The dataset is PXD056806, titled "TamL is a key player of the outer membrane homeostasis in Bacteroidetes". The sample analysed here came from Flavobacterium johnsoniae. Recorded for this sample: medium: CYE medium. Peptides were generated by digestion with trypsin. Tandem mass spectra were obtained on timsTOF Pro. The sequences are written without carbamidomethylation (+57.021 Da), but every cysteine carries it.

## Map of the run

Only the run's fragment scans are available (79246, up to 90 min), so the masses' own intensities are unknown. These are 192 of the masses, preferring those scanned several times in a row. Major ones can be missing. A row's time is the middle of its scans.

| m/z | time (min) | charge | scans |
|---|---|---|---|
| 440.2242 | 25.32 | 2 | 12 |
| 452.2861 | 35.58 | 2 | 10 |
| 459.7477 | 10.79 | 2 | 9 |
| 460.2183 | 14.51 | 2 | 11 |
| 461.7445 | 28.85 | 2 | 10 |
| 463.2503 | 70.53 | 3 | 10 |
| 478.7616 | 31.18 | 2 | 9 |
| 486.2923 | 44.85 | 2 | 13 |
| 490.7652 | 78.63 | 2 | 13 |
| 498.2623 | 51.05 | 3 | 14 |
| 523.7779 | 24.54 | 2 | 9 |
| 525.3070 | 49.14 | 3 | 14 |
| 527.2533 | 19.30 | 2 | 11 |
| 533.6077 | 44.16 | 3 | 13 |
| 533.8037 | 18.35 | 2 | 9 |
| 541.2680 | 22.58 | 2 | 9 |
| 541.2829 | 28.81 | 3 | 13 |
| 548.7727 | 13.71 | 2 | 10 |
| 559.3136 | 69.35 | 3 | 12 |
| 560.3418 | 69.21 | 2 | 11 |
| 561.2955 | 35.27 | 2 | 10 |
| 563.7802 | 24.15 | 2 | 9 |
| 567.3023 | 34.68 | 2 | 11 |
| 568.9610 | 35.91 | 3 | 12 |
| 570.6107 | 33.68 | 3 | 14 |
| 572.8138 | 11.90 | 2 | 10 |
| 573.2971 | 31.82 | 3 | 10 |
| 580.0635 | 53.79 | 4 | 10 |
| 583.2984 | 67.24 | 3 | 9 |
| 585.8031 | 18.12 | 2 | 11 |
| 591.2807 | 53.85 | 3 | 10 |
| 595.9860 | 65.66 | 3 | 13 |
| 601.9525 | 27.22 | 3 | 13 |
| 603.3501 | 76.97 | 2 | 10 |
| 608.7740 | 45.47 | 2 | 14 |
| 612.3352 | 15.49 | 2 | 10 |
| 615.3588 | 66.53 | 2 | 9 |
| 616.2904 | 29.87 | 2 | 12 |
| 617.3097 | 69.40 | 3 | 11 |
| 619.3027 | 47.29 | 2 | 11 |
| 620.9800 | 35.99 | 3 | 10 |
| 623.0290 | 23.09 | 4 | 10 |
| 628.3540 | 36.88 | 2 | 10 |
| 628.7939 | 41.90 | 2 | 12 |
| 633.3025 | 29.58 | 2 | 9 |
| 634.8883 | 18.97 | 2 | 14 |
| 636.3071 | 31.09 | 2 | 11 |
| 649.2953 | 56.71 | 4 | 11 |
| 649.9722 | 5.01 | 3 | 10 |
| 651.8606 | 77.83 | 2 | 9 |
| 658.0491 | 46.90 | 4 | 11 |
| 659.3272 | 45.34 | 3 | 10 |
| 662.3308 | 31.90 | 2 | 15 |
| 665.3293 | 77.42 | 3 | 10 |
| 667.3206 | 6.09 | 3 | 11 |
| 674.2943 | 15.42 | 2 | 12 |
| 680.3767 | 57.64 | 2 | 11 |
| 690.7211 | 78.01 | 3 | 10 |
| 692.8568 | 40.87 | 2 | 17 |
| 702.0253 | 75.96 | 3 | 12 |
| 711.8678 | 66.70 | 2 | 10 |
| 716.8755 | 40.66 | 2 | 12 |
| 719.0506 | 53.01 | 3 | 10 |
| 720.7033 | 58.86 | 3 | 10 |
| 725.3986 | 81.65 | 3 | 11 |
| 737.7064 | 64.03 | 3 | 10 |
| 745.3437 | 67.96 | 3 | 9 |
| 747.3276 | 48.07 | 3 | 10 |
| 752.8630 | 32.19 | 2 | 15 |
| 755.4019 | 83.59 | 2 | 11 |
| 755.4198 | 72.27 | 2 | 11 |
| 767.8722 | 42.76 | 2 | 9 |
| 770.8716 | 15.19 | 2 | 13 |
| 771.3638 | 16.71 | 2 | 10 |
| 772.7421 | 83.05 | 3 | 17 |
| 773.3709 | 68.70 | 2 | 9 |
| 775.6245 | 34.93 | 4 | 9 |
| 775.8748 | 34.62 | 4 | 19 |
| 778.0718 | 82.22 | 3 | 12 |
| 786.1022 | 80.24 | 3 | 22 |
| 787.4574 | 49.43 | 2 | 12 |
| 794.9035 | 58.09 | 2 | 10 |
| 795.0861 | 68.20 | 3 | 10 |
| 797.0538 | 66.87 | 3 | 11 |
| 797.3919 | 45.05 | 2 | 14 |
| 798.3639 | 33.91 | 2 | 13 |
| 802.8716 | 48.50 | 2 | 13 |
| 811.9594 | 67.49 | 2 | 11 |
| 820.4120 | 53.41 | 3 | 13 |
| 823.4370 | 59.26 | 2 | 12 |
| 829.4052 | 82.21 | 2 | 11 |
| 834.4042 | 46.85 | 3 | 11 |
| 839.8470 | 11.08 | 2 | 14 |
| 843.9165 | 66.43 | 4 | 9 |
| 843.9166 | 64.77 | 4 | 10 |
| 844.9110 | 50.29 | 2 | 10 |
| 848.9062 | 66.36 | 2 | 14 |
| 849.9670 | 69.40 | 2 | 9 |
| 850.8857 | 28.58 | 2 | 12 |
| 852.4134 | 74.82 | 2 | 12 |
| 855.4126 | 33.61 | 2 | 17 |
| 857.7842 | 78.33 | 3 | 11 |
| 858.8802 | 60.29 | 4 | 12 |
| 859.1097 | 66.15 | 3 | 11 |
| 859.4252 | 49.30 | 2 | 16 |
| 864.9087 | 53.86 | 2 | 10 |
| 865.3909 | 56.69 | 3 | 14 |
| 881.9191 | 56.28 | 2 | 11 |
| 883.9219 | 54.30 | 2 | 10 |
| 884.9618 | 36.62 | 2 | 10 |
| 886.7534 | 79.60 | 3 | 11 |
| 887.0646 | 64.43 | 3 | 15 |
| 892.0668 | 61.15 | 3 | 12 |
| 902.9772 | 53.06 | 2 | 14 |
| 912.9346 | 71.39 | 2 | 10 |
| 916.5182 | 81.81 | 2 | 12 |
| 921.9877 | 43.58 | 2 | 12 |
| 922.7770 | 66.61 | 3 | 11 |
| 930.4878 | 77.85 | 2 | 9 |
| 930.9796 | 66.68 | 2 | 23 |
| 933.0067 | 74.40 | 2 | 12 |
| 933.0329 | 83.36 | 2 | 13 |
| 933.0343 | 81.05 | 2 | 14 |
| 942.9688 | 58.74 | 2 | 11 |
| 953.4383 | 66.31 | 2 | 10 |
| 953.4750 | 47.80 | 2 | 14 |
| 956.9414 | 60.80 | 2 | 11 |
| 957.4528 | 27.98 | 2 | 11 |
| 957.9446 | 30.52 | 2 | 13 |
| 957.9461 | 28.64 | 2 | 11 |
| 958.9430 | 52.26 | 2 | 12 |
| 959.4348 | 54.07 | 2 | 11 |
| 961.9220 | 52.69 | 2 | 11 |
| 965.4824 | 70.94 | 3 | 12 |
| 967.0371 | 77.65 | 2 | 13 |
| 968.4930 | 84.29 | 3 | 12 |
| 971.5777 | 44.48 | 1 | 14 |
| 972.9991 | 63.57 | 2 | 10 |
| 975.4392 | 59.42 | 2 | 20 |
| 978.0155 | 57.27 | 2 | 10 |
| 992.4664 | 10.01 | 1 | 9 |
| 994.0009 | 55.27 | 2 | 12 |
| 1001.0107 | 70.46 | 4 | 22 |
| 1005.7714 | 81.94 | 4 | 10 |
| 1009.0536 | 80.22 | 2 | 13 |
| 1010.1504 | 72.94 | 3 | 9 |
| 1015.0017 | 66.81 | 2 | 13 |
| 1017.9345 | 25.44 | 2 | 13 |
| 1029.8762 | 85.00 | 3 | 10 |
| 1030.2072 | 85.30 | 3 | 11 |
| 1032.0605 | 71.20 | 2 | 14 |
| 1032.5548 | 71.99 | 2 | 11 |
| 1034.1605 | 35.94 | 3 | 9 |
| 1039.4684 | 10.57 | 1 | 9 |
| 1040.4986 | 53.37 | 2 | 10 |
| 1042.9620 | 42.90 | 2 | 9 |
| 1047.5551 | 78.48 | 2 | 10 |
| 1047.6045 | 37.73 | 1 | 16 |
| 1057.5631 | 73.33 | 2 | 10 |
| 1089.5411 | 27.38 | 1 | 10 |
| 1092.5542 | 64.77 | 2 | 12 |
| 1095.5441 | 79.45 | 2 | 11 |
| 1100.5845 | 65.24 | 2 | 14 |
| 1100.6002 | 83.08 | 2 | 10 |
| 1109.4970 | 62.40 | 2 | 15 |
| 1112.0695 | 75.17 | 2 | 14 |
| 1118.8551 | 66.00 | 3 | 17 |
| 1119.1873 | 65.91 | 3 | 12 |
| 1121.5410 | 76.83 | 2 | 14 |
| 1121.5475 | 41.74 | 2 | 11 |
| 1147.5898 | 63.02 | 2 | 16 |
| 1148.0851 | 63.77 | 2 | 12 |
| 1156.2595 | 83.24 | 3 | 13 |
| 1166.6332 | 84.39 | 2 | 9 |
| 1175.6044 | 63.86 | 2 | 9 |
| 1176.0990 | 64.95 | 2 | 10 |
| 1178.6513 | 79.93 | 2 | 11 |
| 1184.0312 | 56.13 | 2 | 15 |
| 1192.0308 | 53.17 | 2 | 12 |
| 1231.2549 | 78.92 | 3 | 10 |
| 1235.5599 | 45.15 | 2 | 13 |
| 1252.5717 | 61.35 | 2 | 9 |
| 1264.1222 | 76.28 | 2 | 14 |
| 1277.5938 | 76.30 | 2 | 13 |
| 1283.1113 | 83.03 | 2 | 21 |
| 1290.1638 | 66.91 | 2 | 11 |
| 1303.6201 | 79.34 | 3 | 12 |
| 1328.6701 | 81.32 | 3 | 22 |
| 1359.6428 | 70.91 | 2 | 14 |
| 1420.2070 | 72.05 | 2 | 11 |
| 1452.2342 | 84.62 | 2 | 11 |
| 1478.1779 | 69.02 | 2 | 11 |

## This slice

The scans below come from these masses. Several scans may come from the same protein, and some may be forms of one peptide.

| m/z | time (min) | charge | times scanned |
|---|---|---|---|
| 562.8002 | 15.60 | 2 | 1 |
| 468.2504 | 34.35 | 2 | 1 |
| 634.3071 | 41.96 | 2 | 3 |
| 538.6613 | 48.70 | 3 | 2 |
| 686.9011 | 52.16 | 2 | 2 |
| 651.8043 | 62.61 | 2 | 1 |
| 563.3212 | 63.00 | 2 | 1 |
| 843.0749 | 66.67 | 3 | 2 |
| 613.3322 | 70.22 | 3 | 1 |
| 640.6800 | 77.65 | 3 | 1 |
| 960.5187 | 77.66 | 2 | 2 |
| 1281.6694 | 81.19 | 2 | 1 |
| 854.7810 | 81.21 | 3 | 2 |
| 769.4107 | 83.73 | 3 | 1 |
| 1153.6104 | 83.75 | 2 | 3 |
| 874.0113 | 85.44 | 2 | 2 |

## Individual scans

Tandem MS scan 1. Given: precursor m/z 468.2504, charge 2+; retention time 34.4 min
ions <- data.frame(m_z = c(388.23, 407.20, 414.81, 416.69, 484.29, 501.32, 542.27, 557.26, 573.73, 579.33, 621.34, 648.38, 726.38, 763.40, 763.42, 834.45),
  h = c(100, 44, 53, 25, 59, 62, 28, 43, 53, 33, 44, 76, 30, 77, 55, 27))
What each peak is:
- y3, 388.23
- y4-NH3, 484.29
- y4, 501.32
- y5, 648.38
- y6, 763.40
- y7, 834.45
First choice: TADFIVNR (confidence 0.99)
From: NADP-dependent alcohol dehydrogenase (SAMN05444388_10952, A0A1M5RZC6)

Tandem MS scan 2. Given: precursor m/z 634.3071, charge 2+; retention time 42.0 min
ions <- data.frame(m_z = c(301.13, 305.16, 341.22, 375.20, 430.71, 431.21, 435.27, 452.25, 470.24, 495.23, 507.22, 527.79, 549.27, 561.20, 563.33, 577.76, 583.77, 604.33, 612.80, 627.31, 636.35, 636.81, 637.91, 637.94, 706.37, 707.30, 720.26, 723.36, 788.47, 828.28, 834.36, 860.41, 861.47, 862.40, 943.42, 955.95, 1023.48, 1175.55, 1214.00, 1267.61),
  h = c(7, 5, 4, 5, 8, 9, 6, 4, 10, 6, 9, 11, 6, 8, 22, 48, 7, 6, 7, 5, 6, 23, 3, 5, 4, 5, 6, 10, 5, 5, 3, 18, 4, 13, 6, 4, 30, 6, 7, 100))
What each peak is:
- y2-NH3, 305.16
- y6(2+), 430.71
- y3, 435.27
- y4, 563.33
- y8(2+), 577.76
- y5, 723.36
- y6, 860.41
- y7, 1023.48
- precursor, 1267.61
First choice: IMYHCQLFR (confidence 0.99)
From: Large ribosomal subunit assembly factor BipA (bipA, A0A1M5JGF5)

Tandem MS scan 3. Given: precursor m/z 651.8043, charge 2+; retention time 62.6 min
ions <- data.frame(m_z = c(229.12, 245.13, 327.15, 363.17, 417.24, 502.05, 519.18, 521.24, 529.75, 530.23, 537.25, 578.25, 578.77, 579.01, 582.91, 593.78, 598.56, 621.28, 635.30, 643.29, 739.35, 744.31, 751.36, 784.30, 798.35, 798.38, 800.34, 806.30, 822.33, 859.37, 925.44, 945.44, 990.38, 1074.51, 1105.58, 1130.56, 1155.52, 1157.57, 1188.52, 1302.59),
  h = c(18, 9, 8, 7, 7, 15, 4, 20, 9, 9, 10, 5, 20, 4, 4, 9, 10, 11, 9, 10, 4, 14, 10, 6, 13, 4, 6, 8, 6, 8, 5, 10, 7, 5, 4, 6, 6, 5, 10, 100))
What each peak is:
- b2, 229.12
- y8(2+), 537.25
- y5, 635.30
- y6, 798.38
- y7, 945.44
- b9, 1155.52
- y9, 1188.52
First choice: IDQFYDMIEK via the M+1 peak (confidence 0.80)
From: Chemotaxis protein MotB (SAMN05444388_11065, A0A1M5SNU0), if the peptide is right

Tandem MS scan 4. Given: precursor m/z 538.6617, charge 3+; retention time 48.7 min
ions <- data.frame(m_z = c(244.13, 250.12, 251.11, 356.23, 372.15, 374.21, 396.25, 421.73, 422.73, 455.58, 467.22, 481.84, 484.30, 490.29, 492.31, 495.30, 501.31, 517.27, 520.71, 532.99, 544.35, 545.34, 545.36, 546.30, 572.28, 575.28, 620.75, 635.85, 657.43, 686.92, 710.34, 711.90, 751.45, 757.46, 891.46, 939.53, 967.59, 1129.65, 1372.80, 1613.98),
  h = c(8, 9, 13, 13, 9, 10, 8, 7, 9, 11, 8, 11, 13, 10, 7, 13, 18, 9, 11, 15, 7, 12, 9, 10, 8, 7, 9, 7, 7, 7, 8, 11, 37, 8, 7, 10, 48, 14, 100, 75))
What each peak is:
- b3, 356.23
- y9(2+), 484.30
- precursor-NH3(3+), 532.99
- y5, 544.35
- y6, 657.43
- b8-H2O, 939.53
- y9, 967.59
- y12, 1372.80
- precursor, 1613.98
First choice: LKNYKPNVIGLNLK (confidence 0.90)
From: Transcriptional regulator, LacI family (Fjoh_1615, A5FJH4)

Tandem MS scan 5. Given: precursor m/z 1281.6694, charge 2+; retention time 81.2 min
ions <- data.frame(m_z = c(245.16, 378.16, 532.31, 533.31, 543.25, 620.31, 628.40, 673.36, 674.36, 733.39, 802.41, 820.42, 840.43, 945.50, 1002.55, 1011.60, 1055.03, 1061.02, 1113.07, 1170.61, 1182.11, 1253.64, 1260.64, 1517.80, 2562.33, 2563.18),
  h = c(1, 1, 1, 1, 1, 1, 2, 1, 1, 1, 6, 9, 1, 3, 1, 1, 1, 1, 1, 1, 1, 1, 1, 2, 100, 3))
What each peak is:
- y6, 628.40
- b8, 673.36
- b9-H2O, 802.41
- b9, 820.42
- y17(2+), 945.50
- y11, 1170.61
- y14, 1517.80
- precursor, 2562.33
First choice: LSSGGSALFPQFSICDPAVIASLPK (confidence 0.60)
From: NADP-dependent alcohol dehydrogenase (SAMN05444388_10952, A0A1M5RZC6), if the peptide is right

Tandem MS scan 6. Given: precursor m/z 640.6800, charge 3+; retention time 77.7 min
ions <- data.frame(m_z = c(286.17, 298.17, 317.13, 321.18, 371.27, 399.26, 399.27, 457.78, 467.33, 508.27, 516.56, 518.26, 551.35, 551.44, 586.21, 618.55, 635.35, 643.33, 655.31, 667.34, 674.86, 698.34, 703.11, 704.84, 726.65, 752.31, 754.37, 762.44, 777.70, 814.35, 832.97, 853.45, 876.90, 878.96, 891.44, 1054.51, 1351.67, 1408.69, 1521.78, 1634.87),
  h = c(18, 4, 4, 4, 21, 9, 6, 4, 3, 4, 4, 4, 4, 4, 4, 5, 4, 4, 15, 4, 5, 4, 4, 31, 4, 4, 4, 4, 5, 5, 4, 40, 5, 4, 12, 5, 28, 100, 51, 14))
What each peak is:
- b3, 286.17
- a4, 371.27
- b4, 399.26
- b6-H2O, 551.35
- y5, 655.31
- y11-H2O(2+), 667.34
- y12(2+), 704.84
- y6, 754.37
- y15(2+), 853.45
- y7, 891.44
- y8, 1054.51
- y11, 1351.67
- y12, 1408.69
- y13, 1521.78
- y14, 1634.87
First choice: TLAIIGPSLYHVMFETK (confidence 0.99)
From: NADP-dependent alcohol dehydrogenase (SAMN05444388_10952, A0A1M5RZC6)

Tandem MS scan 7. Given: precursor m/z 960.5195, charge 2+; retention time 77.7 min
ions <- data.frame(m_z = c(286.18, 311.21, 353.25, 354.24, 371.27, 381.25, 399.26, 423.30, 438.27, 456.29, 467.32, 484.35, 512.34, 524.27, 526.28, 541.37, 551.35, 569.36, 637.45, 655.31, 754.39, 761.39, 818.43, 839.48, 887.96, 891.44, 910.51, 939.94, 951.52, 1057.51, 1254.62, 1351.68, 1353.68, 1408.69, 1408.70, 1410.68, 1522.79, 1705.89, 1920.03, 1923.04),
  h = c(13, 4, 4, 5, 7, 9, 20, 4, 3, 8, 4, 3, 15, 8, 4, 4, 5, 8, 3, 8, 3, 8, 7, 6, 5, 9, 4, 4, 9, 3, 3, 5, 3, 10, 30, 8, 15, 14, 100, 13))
The same neutral mass as scan 6, at another charge and at about the same time. The peaks in common include scan 6's b3, b4, y5, y6, y7, y11 and y12.
What each peak is:
- b3, 286.18
- b4-H2O, 381.25
- b4, 399.26
- a5, 484.35
- b5, 512.34
- y4, 524.27
- a6, 541.37
- b6-H2O, 551.35
- b6, 569.36
- y5, 655.31
- y6, 754.39
- y13(2+), 761.39
- y7, 891.44
- precursor-H2O(2+), 951.52
- y10, 1254.62
- y11, 1351.68
- y12, 1408.69
- y15, 1705.89
- precursor, 1920.03
First choice: TLAIIGPSLYHVMFETK (confidence 0.99)
From: NADP-dependent alcohol dehydrogenase (SAMN05444388_10952, A0A1M5RZC6)

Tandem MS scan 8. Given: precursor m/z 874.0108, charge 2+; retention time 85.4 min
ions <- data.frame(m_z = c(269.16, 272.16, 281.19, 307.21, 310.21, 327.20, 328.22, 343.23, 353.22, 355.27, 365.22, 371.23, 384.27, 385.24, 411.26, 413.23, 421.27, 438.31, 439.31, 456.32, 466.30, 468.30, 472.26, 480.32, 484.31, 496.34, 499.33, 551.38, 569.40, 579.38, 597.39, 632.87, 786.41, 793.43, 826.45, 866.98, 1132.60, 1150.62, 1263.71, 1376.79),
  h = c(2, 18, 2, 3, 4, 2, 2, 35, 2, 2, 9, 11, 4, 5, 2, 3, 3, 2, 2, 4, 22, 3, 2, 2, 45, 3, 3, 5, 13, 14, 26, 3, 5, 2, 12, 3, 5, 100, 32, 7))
What each peak is:
- b3, 272.16
- a4, 343.23
- b4-H2O, 353.22
- y3, 365.22
- b4, 371.23
- a5, 456.32
- b5-H2O, 466.30
- b5, 484.31
- a6, 569.40
- b6-H2O, 579.38
- b6, 597.39
- y7, 826.45
- y10-H2O, 1132.60
- y10, 1150.62
- y11, 1263.71
- y12, 1376.79
First choice: TIGVIIPNILNSFFAK (confidence 0.90)
From: Transcriptional regulator, LacI family (Fjoh_1615, A5FJH4)

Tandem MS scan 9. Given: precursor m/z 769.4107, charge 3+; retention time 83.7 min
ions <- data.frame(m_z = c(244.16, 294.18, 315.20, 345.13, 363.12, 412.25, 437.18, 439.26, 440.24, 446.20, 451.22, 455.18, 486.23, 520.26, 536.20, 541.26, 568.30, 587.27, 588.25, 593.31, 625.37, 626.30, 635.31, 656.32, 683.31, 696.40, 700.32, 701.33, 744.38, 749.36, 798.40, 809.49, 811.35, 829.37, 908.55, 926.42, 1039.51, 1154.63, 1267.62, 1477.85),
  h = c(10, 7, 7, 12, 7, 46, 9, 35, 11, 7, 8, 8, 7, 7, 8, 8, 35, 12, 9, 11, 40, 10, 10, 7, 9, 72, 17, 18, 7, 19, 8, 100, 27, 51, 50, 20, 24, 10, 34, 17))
What each peak is:
- y2, 244.16
- y3, 315.20
- y4, 412.25
- int PLLD, 439.26
- b4-H2O, 455.18
- y6, 625.37
- b6-NH3, 683.31
- y7, 696.40
- b6, 700.32
- y8, 809.49
- b7-H2O, 811.35
- b7, 829.37
- y9, 908.55
- b8, 926.42
- b9, 1039.51
- y11, 1154.63
- b11, 1267.62
- y14, 1477.85
First choice: NQTENIEPLLDMVIANVPAPK (confidence 0.99)
From: Large ribosomal subunit assembly factor BipA (bipA, A0A1M5JGF5)

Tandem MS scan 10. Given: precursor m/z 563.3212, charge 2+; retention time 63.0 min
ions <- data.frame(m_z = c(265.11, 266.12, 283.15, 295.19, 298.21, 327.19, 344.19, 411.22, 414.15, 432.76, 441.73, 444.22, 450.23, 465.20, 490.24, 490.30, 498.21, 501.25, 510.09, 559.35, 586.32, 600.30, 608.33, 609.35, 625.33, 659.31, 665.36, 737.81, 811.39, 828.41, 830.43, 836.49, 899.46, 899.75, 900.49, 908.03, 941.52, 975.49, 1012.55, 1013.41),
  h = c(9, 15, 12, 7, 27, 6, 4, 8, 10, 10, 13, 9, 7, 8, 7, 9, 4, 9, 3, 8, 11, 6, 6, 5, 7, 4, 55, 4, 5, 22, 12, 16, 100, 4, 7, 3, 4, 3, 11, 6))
What each peak is:
- b3, 298.21
- y9-NH3(2+), 441.73
- y9(2+), 450.23
- y6, 608.33
- y7, 665.36
- y8-NH3, 811.39
- y8, 828.41
- y9, 899.46
- y10, 1012.55
First choice: LLAYGGGSIFK (confidence 0.99)
From: NADP-dependent alcohol dehydrogenase (SAMN05444388_10952, A0A1M5RZC6)

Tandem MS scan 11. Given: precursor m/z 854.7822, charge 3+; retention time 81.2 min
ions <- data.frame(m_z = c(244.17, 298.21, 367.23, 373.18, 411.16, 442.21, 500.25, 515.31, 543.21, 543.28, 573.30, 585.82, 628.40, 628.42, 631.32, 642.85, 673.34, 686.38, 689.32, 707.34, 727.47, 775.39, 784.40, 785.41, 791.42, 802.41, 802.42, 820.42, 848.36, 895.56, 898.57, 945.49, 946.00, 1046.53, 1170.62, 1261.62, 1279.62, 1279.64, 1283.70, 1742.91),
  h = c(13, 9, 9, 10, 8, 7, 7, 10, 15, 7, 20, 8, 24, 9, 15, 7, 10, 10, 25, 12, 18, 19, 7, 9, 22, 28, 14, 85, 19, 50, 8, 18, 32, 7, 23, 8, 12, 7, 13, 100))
What each peak is:
- y2, 244.17
- int FPQ, 373.18
- y5, 515.31
- int PQFSI, 573.30
- y11(2+), 585.82
- y6, 628.40
- b8, 673.34
- y7, 727.47
- b9-H2O, 802.41
- b9, 820.42
- y9, 895.56
- y17(2+), 945.49
- y17(2+)+i, 946.00
- y11, 1170.62
- b13-H2O, 1261.62
- b13, 1279.64
- y12, 1283.70
- y16, 1742.91
First choice: LSSGGSALFPQFSICDPAVIASLPK (confidence 0.90)
From: NADP-dependent alcohol dehydrogenase (SAMN05444388_10952, A0A1M5RZC6)

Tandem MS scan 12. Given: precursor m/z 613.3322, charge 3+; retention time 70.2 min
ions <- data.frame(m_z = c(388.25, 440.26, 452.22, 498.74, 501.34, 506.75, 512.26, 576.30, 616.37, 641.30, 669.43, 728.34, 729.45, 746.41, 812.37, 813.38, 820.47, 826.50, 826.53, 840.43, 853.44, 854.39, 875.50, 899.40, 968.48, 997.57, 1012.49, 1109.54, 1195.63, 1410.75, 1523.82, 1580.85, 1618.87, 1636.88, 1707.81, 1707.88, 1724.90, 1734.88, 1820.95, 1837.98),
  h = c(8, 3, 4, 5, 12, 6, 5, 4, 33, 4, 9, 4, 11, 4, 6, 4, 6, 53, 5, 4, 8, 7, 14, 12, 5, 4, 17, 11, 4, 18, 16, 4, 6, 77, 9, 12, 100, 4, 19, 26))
What each peak is:
- y3, 388.25
- y4, 501.34
- b10(2+), 506.75
- y5, 616.37
- y6, 729.45
- y13-H2O(2+), 746.41
- y7, 826.50
- y9, 997.57
- b10, 1012.49
- b11, 1109.54
- y12, 1410.75
- y14, 1580.85
- y16-NH3, 1707.88
- y16, 1724.90
- precursor, 1837.98
First choice: ISGAVHFEGNPIDILQK (confidence 0.99)
From: NADP-dependent alcohol dehydrogenase (SAMN05444388_10952, A0A1M5RZC6)

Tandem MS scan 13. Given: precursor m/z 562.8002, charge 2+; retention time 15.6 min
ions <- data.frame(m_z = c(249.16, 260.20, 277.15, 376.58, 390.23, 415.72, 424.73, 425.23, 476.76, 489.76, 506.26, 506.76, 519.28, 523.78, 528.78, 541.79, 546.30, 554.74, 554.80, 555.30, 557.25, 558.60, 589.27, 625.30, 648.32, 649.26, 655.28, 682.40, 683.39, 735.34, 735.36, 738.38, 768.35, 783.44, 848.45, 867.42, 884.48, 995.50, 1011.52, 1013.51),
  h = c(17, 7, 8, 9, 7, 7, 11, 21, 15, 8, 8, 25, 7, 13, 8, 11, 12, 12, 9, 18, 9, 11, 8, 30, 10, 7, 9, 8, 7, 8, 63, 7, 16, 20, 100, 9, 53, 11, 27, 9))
What each peak is:
- a2, 249.16
- b3, 390.23
- y7-H2O(2+), 415.72
- y7(2+), 424.73
- b8(2+), 489.76
- y8(2+), 506.26
- y4, 519.28
- y5, 648.32
- y6, 735.36
- y7, 848.45
- y8, 1011.52
First choice: IYLSETDRK (confidence 0.99)
From: Large ribosomal subunit assembly factor BipA (bipA, A0A1M5JGF5)

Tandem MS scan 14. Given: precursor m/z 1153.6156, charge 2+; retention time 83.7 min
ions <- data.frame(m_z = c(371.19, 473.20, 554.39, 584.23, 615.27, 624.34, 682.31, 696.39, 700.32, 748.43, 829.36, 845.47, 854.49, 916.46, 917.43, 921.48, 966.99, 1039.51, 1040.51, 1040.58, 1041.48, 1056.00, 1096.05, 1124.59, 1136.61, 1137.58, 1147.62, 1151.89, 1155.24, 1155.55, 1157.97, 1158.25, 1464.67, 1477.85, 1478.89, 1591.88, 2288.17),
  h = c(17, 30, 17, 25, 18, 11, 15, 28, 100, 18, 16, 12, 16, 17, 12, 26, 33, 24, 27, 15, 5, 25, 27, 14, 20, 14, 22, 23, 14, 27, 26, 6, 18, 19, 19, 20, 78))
The same neutral mass as scan 9, in a different charge state and at about the same time. The peaks in common include scan 9's b6, b7, b9, y7 and y14.
What each peak is:
- b4, 473.20
- b6-H2O, 682.31
- y7, 696.39
- b6, 700.32
- b7, 829.36
- b9, 1039.51
- b9+i, 1040.51
- y11-H2O, 1136.61
- y11-NH3, 1137.58
- y14, 1477.85
First choice: NQTENIEPLLDMVIANVPAPK (confidence 0.90)
From: Large ribosomal subunit assembly factor BipA (bipA, A0A1M5JGF5)

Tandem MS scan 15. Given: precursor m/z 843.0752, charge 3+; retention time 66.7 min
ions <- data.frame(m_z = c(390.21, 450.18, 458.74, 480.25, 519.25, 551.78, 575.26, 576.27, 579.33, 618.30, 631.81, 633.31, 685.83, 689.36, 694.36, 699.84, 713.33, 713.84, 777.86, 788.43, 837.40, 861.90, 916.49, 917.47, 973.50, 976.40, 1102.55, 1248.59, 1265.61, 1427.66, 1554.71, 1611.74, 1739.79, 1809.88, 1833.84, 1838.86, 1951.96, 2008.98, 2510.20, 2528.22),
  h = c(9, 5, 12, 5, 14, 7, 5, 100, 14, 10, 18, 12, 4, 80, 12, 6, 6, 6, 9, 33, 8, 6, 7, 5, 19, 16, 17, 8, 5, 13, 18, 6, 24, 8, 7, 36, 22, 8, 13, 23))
What each peak is:
- y3, 390.21
- y8(2+), 458.74
- b4, 480.25
- y4, 519.25
- y10(2+), 551.78
- b10(2+), 575.26
- y5, 576.27
- b5, 579.33
- b11(2+), 631.81
- y11(2+), 633.31
- y6, 689.36
- b6, 694.36
- b12(2+), 713.33
- b13(2+), 777.86
- y7, 788.43
- precursor-NH3(3+), 837.40
- b15-NH3(2+), 861.90
- y8, 916.49
- y9, 973.50
- y10, 1102.55
- y11-NH3, 1248.59
- y11, 1265.61
- b13, 1554.71
- b14, 1611.74
- b15, 1739.79
- y16, 1833.84
- b16, 1838.86
- b17, 1951.96
- b18, 2008.98
First choice: GKFFVDPNEDIYEGQVIGENTR (confidence 0.99)
From: Large ribosomal subunit assembly factor BipA (bipA, A0A1M5JGF5)

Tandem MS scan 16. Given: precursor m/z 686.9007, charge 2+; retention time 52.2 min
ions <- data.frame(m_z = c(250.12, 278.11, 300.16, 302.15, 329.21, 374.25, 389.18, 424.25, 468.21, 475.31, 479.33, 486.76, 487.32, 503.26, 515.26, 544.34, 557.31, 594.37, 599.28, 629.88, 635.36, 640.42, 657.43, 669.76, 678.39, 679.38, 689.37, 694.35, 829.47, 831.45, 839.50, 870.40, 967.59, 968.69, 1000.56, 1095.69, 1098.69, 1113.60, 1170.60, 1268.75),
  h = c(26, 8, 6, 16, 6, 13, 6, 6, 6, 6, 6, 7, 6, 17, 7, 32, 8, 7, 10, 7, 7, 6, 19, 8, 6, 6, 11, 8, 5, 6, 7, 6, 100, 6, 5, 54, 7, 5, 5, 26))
Compared with scan 4, the neutral mass is about 241.18 Da lighter. The peaks in common include that scan's y5, y6 and y9.
What each peak is:
- a2, 250.12
- b2, 278.11
- y6(2+), 329.21
- y3, 374.25
- b3-NH3, 389.18
- int PNVI, 424.25
- y4, 487.32
- b4, 503.26
- y5, 544.34
- b10(2+), 557.31
- b5-H2O, 599.28
- y11(2+), 629.88
- y6, 657.43
- precursor-NH3(2+), 678.39
- b7, 829.47
- y9, 967.59
- y10, 1095.69
- b10, 1113.60
First choice: NYKPNVIGLNLK (confidence 0.99)
From: Transcriptional regulator, LacI family (Fjoh_1615, A5FJH4)

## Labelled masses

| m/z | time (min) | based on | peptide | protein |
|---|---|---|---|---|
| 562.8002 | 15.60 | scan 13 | IYLSETDRK | bipA |
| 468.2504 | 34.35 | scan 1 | TADFIVNR | NADP-dependent alcohol dehydrogenase (A0A1M5RZC6) |
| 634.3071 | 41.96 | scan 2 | IMYHCQLFR | bipA |
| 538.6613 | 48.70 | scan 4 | LKNYKPNVIGLNLK | Transcriptional regulator, LacI family (A5FJH4) |
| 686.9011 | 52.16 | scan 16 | NYKPNVIGLNLK | Transcriptional regulator, LacI family (A5FJH4) |
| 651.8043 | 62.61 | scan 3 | IDQFYDMIEK via the M+1 peak (uncertain) | Chemotaxis protein MotB (A0A1M5SNU0), if the peptide is right |
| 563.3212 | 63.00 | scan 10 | LLAYGGGSIFK | NADP-dependent alcohol dehydrogenase (A0A1M5RZC6) |
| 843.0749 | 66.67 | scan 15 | GKFFVDPNEDIYEGQVIGENTR | bipA |
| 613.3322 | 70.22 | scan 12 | ISGAVHFEGNPIDILQK | NADP-dependent alcohol dehydrogenase (A0A1M5RZC6) |
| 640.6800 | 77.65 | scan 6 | TLAIIGPSLYHVMFETK | NADP-dependent alcohol dehydrogenase (A0A1M5RZC6) |
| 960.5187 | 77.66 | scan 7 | TLAIIGPSLYHVMFETK | NADP-dependent alcohol dehydrogenase (A0A1M5RZC6) |
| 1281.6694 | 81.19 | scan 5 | LSSGGSALFPQFSICDPAVIASLPK (uncertain) | NADP-dependent alcohol dehydrogenase (A0A1M5RZC6), if the peptide is right |
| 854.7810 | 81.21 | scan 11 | LSSGGSALFPQFSICDPAVIASLPK | NADP-dependent alcohol dehydrogenase (A0A1M5RZC6) |
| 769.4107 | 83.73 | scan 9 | NQTENIEPLLDMVIANVPAPK | bipA |
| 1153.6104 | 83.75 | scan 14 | NQTENIEPLLDMVIANVPAPK | bipA |
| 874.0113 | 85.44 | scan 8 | TIGVIIPNILNSFFAK | Transcriptional regulator, LacI family (A5FJH4) |

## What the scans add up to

- Scans 1, 6, 7, 10, 11 and 12: 5 peptides of NADP-dependent alcohol dehydrogenase (SAMN05444388_10952, A0A1M5RZC6). These scans cover residues 33-43, 104-120, 159-183, 282-298 and 350-357 of its 385 residues. Scan 5 may belong here too.
- Scans 2, 9, 13, 14 and 15: 4 peptides of Large ribosomal subunit assembly factor BipA (bipA, A0A1M5JGF5). These scans cover residues 24-32, 177-197, 504-525 and 586-594 of its 598 residues.
- Scans 4, 8 and 16: 3 peptides of Transcriptional regulator, LacI family (Fjoh_1615, A5FJH4). These scans cover residues 45-58 and 64-79 of its 341 residues.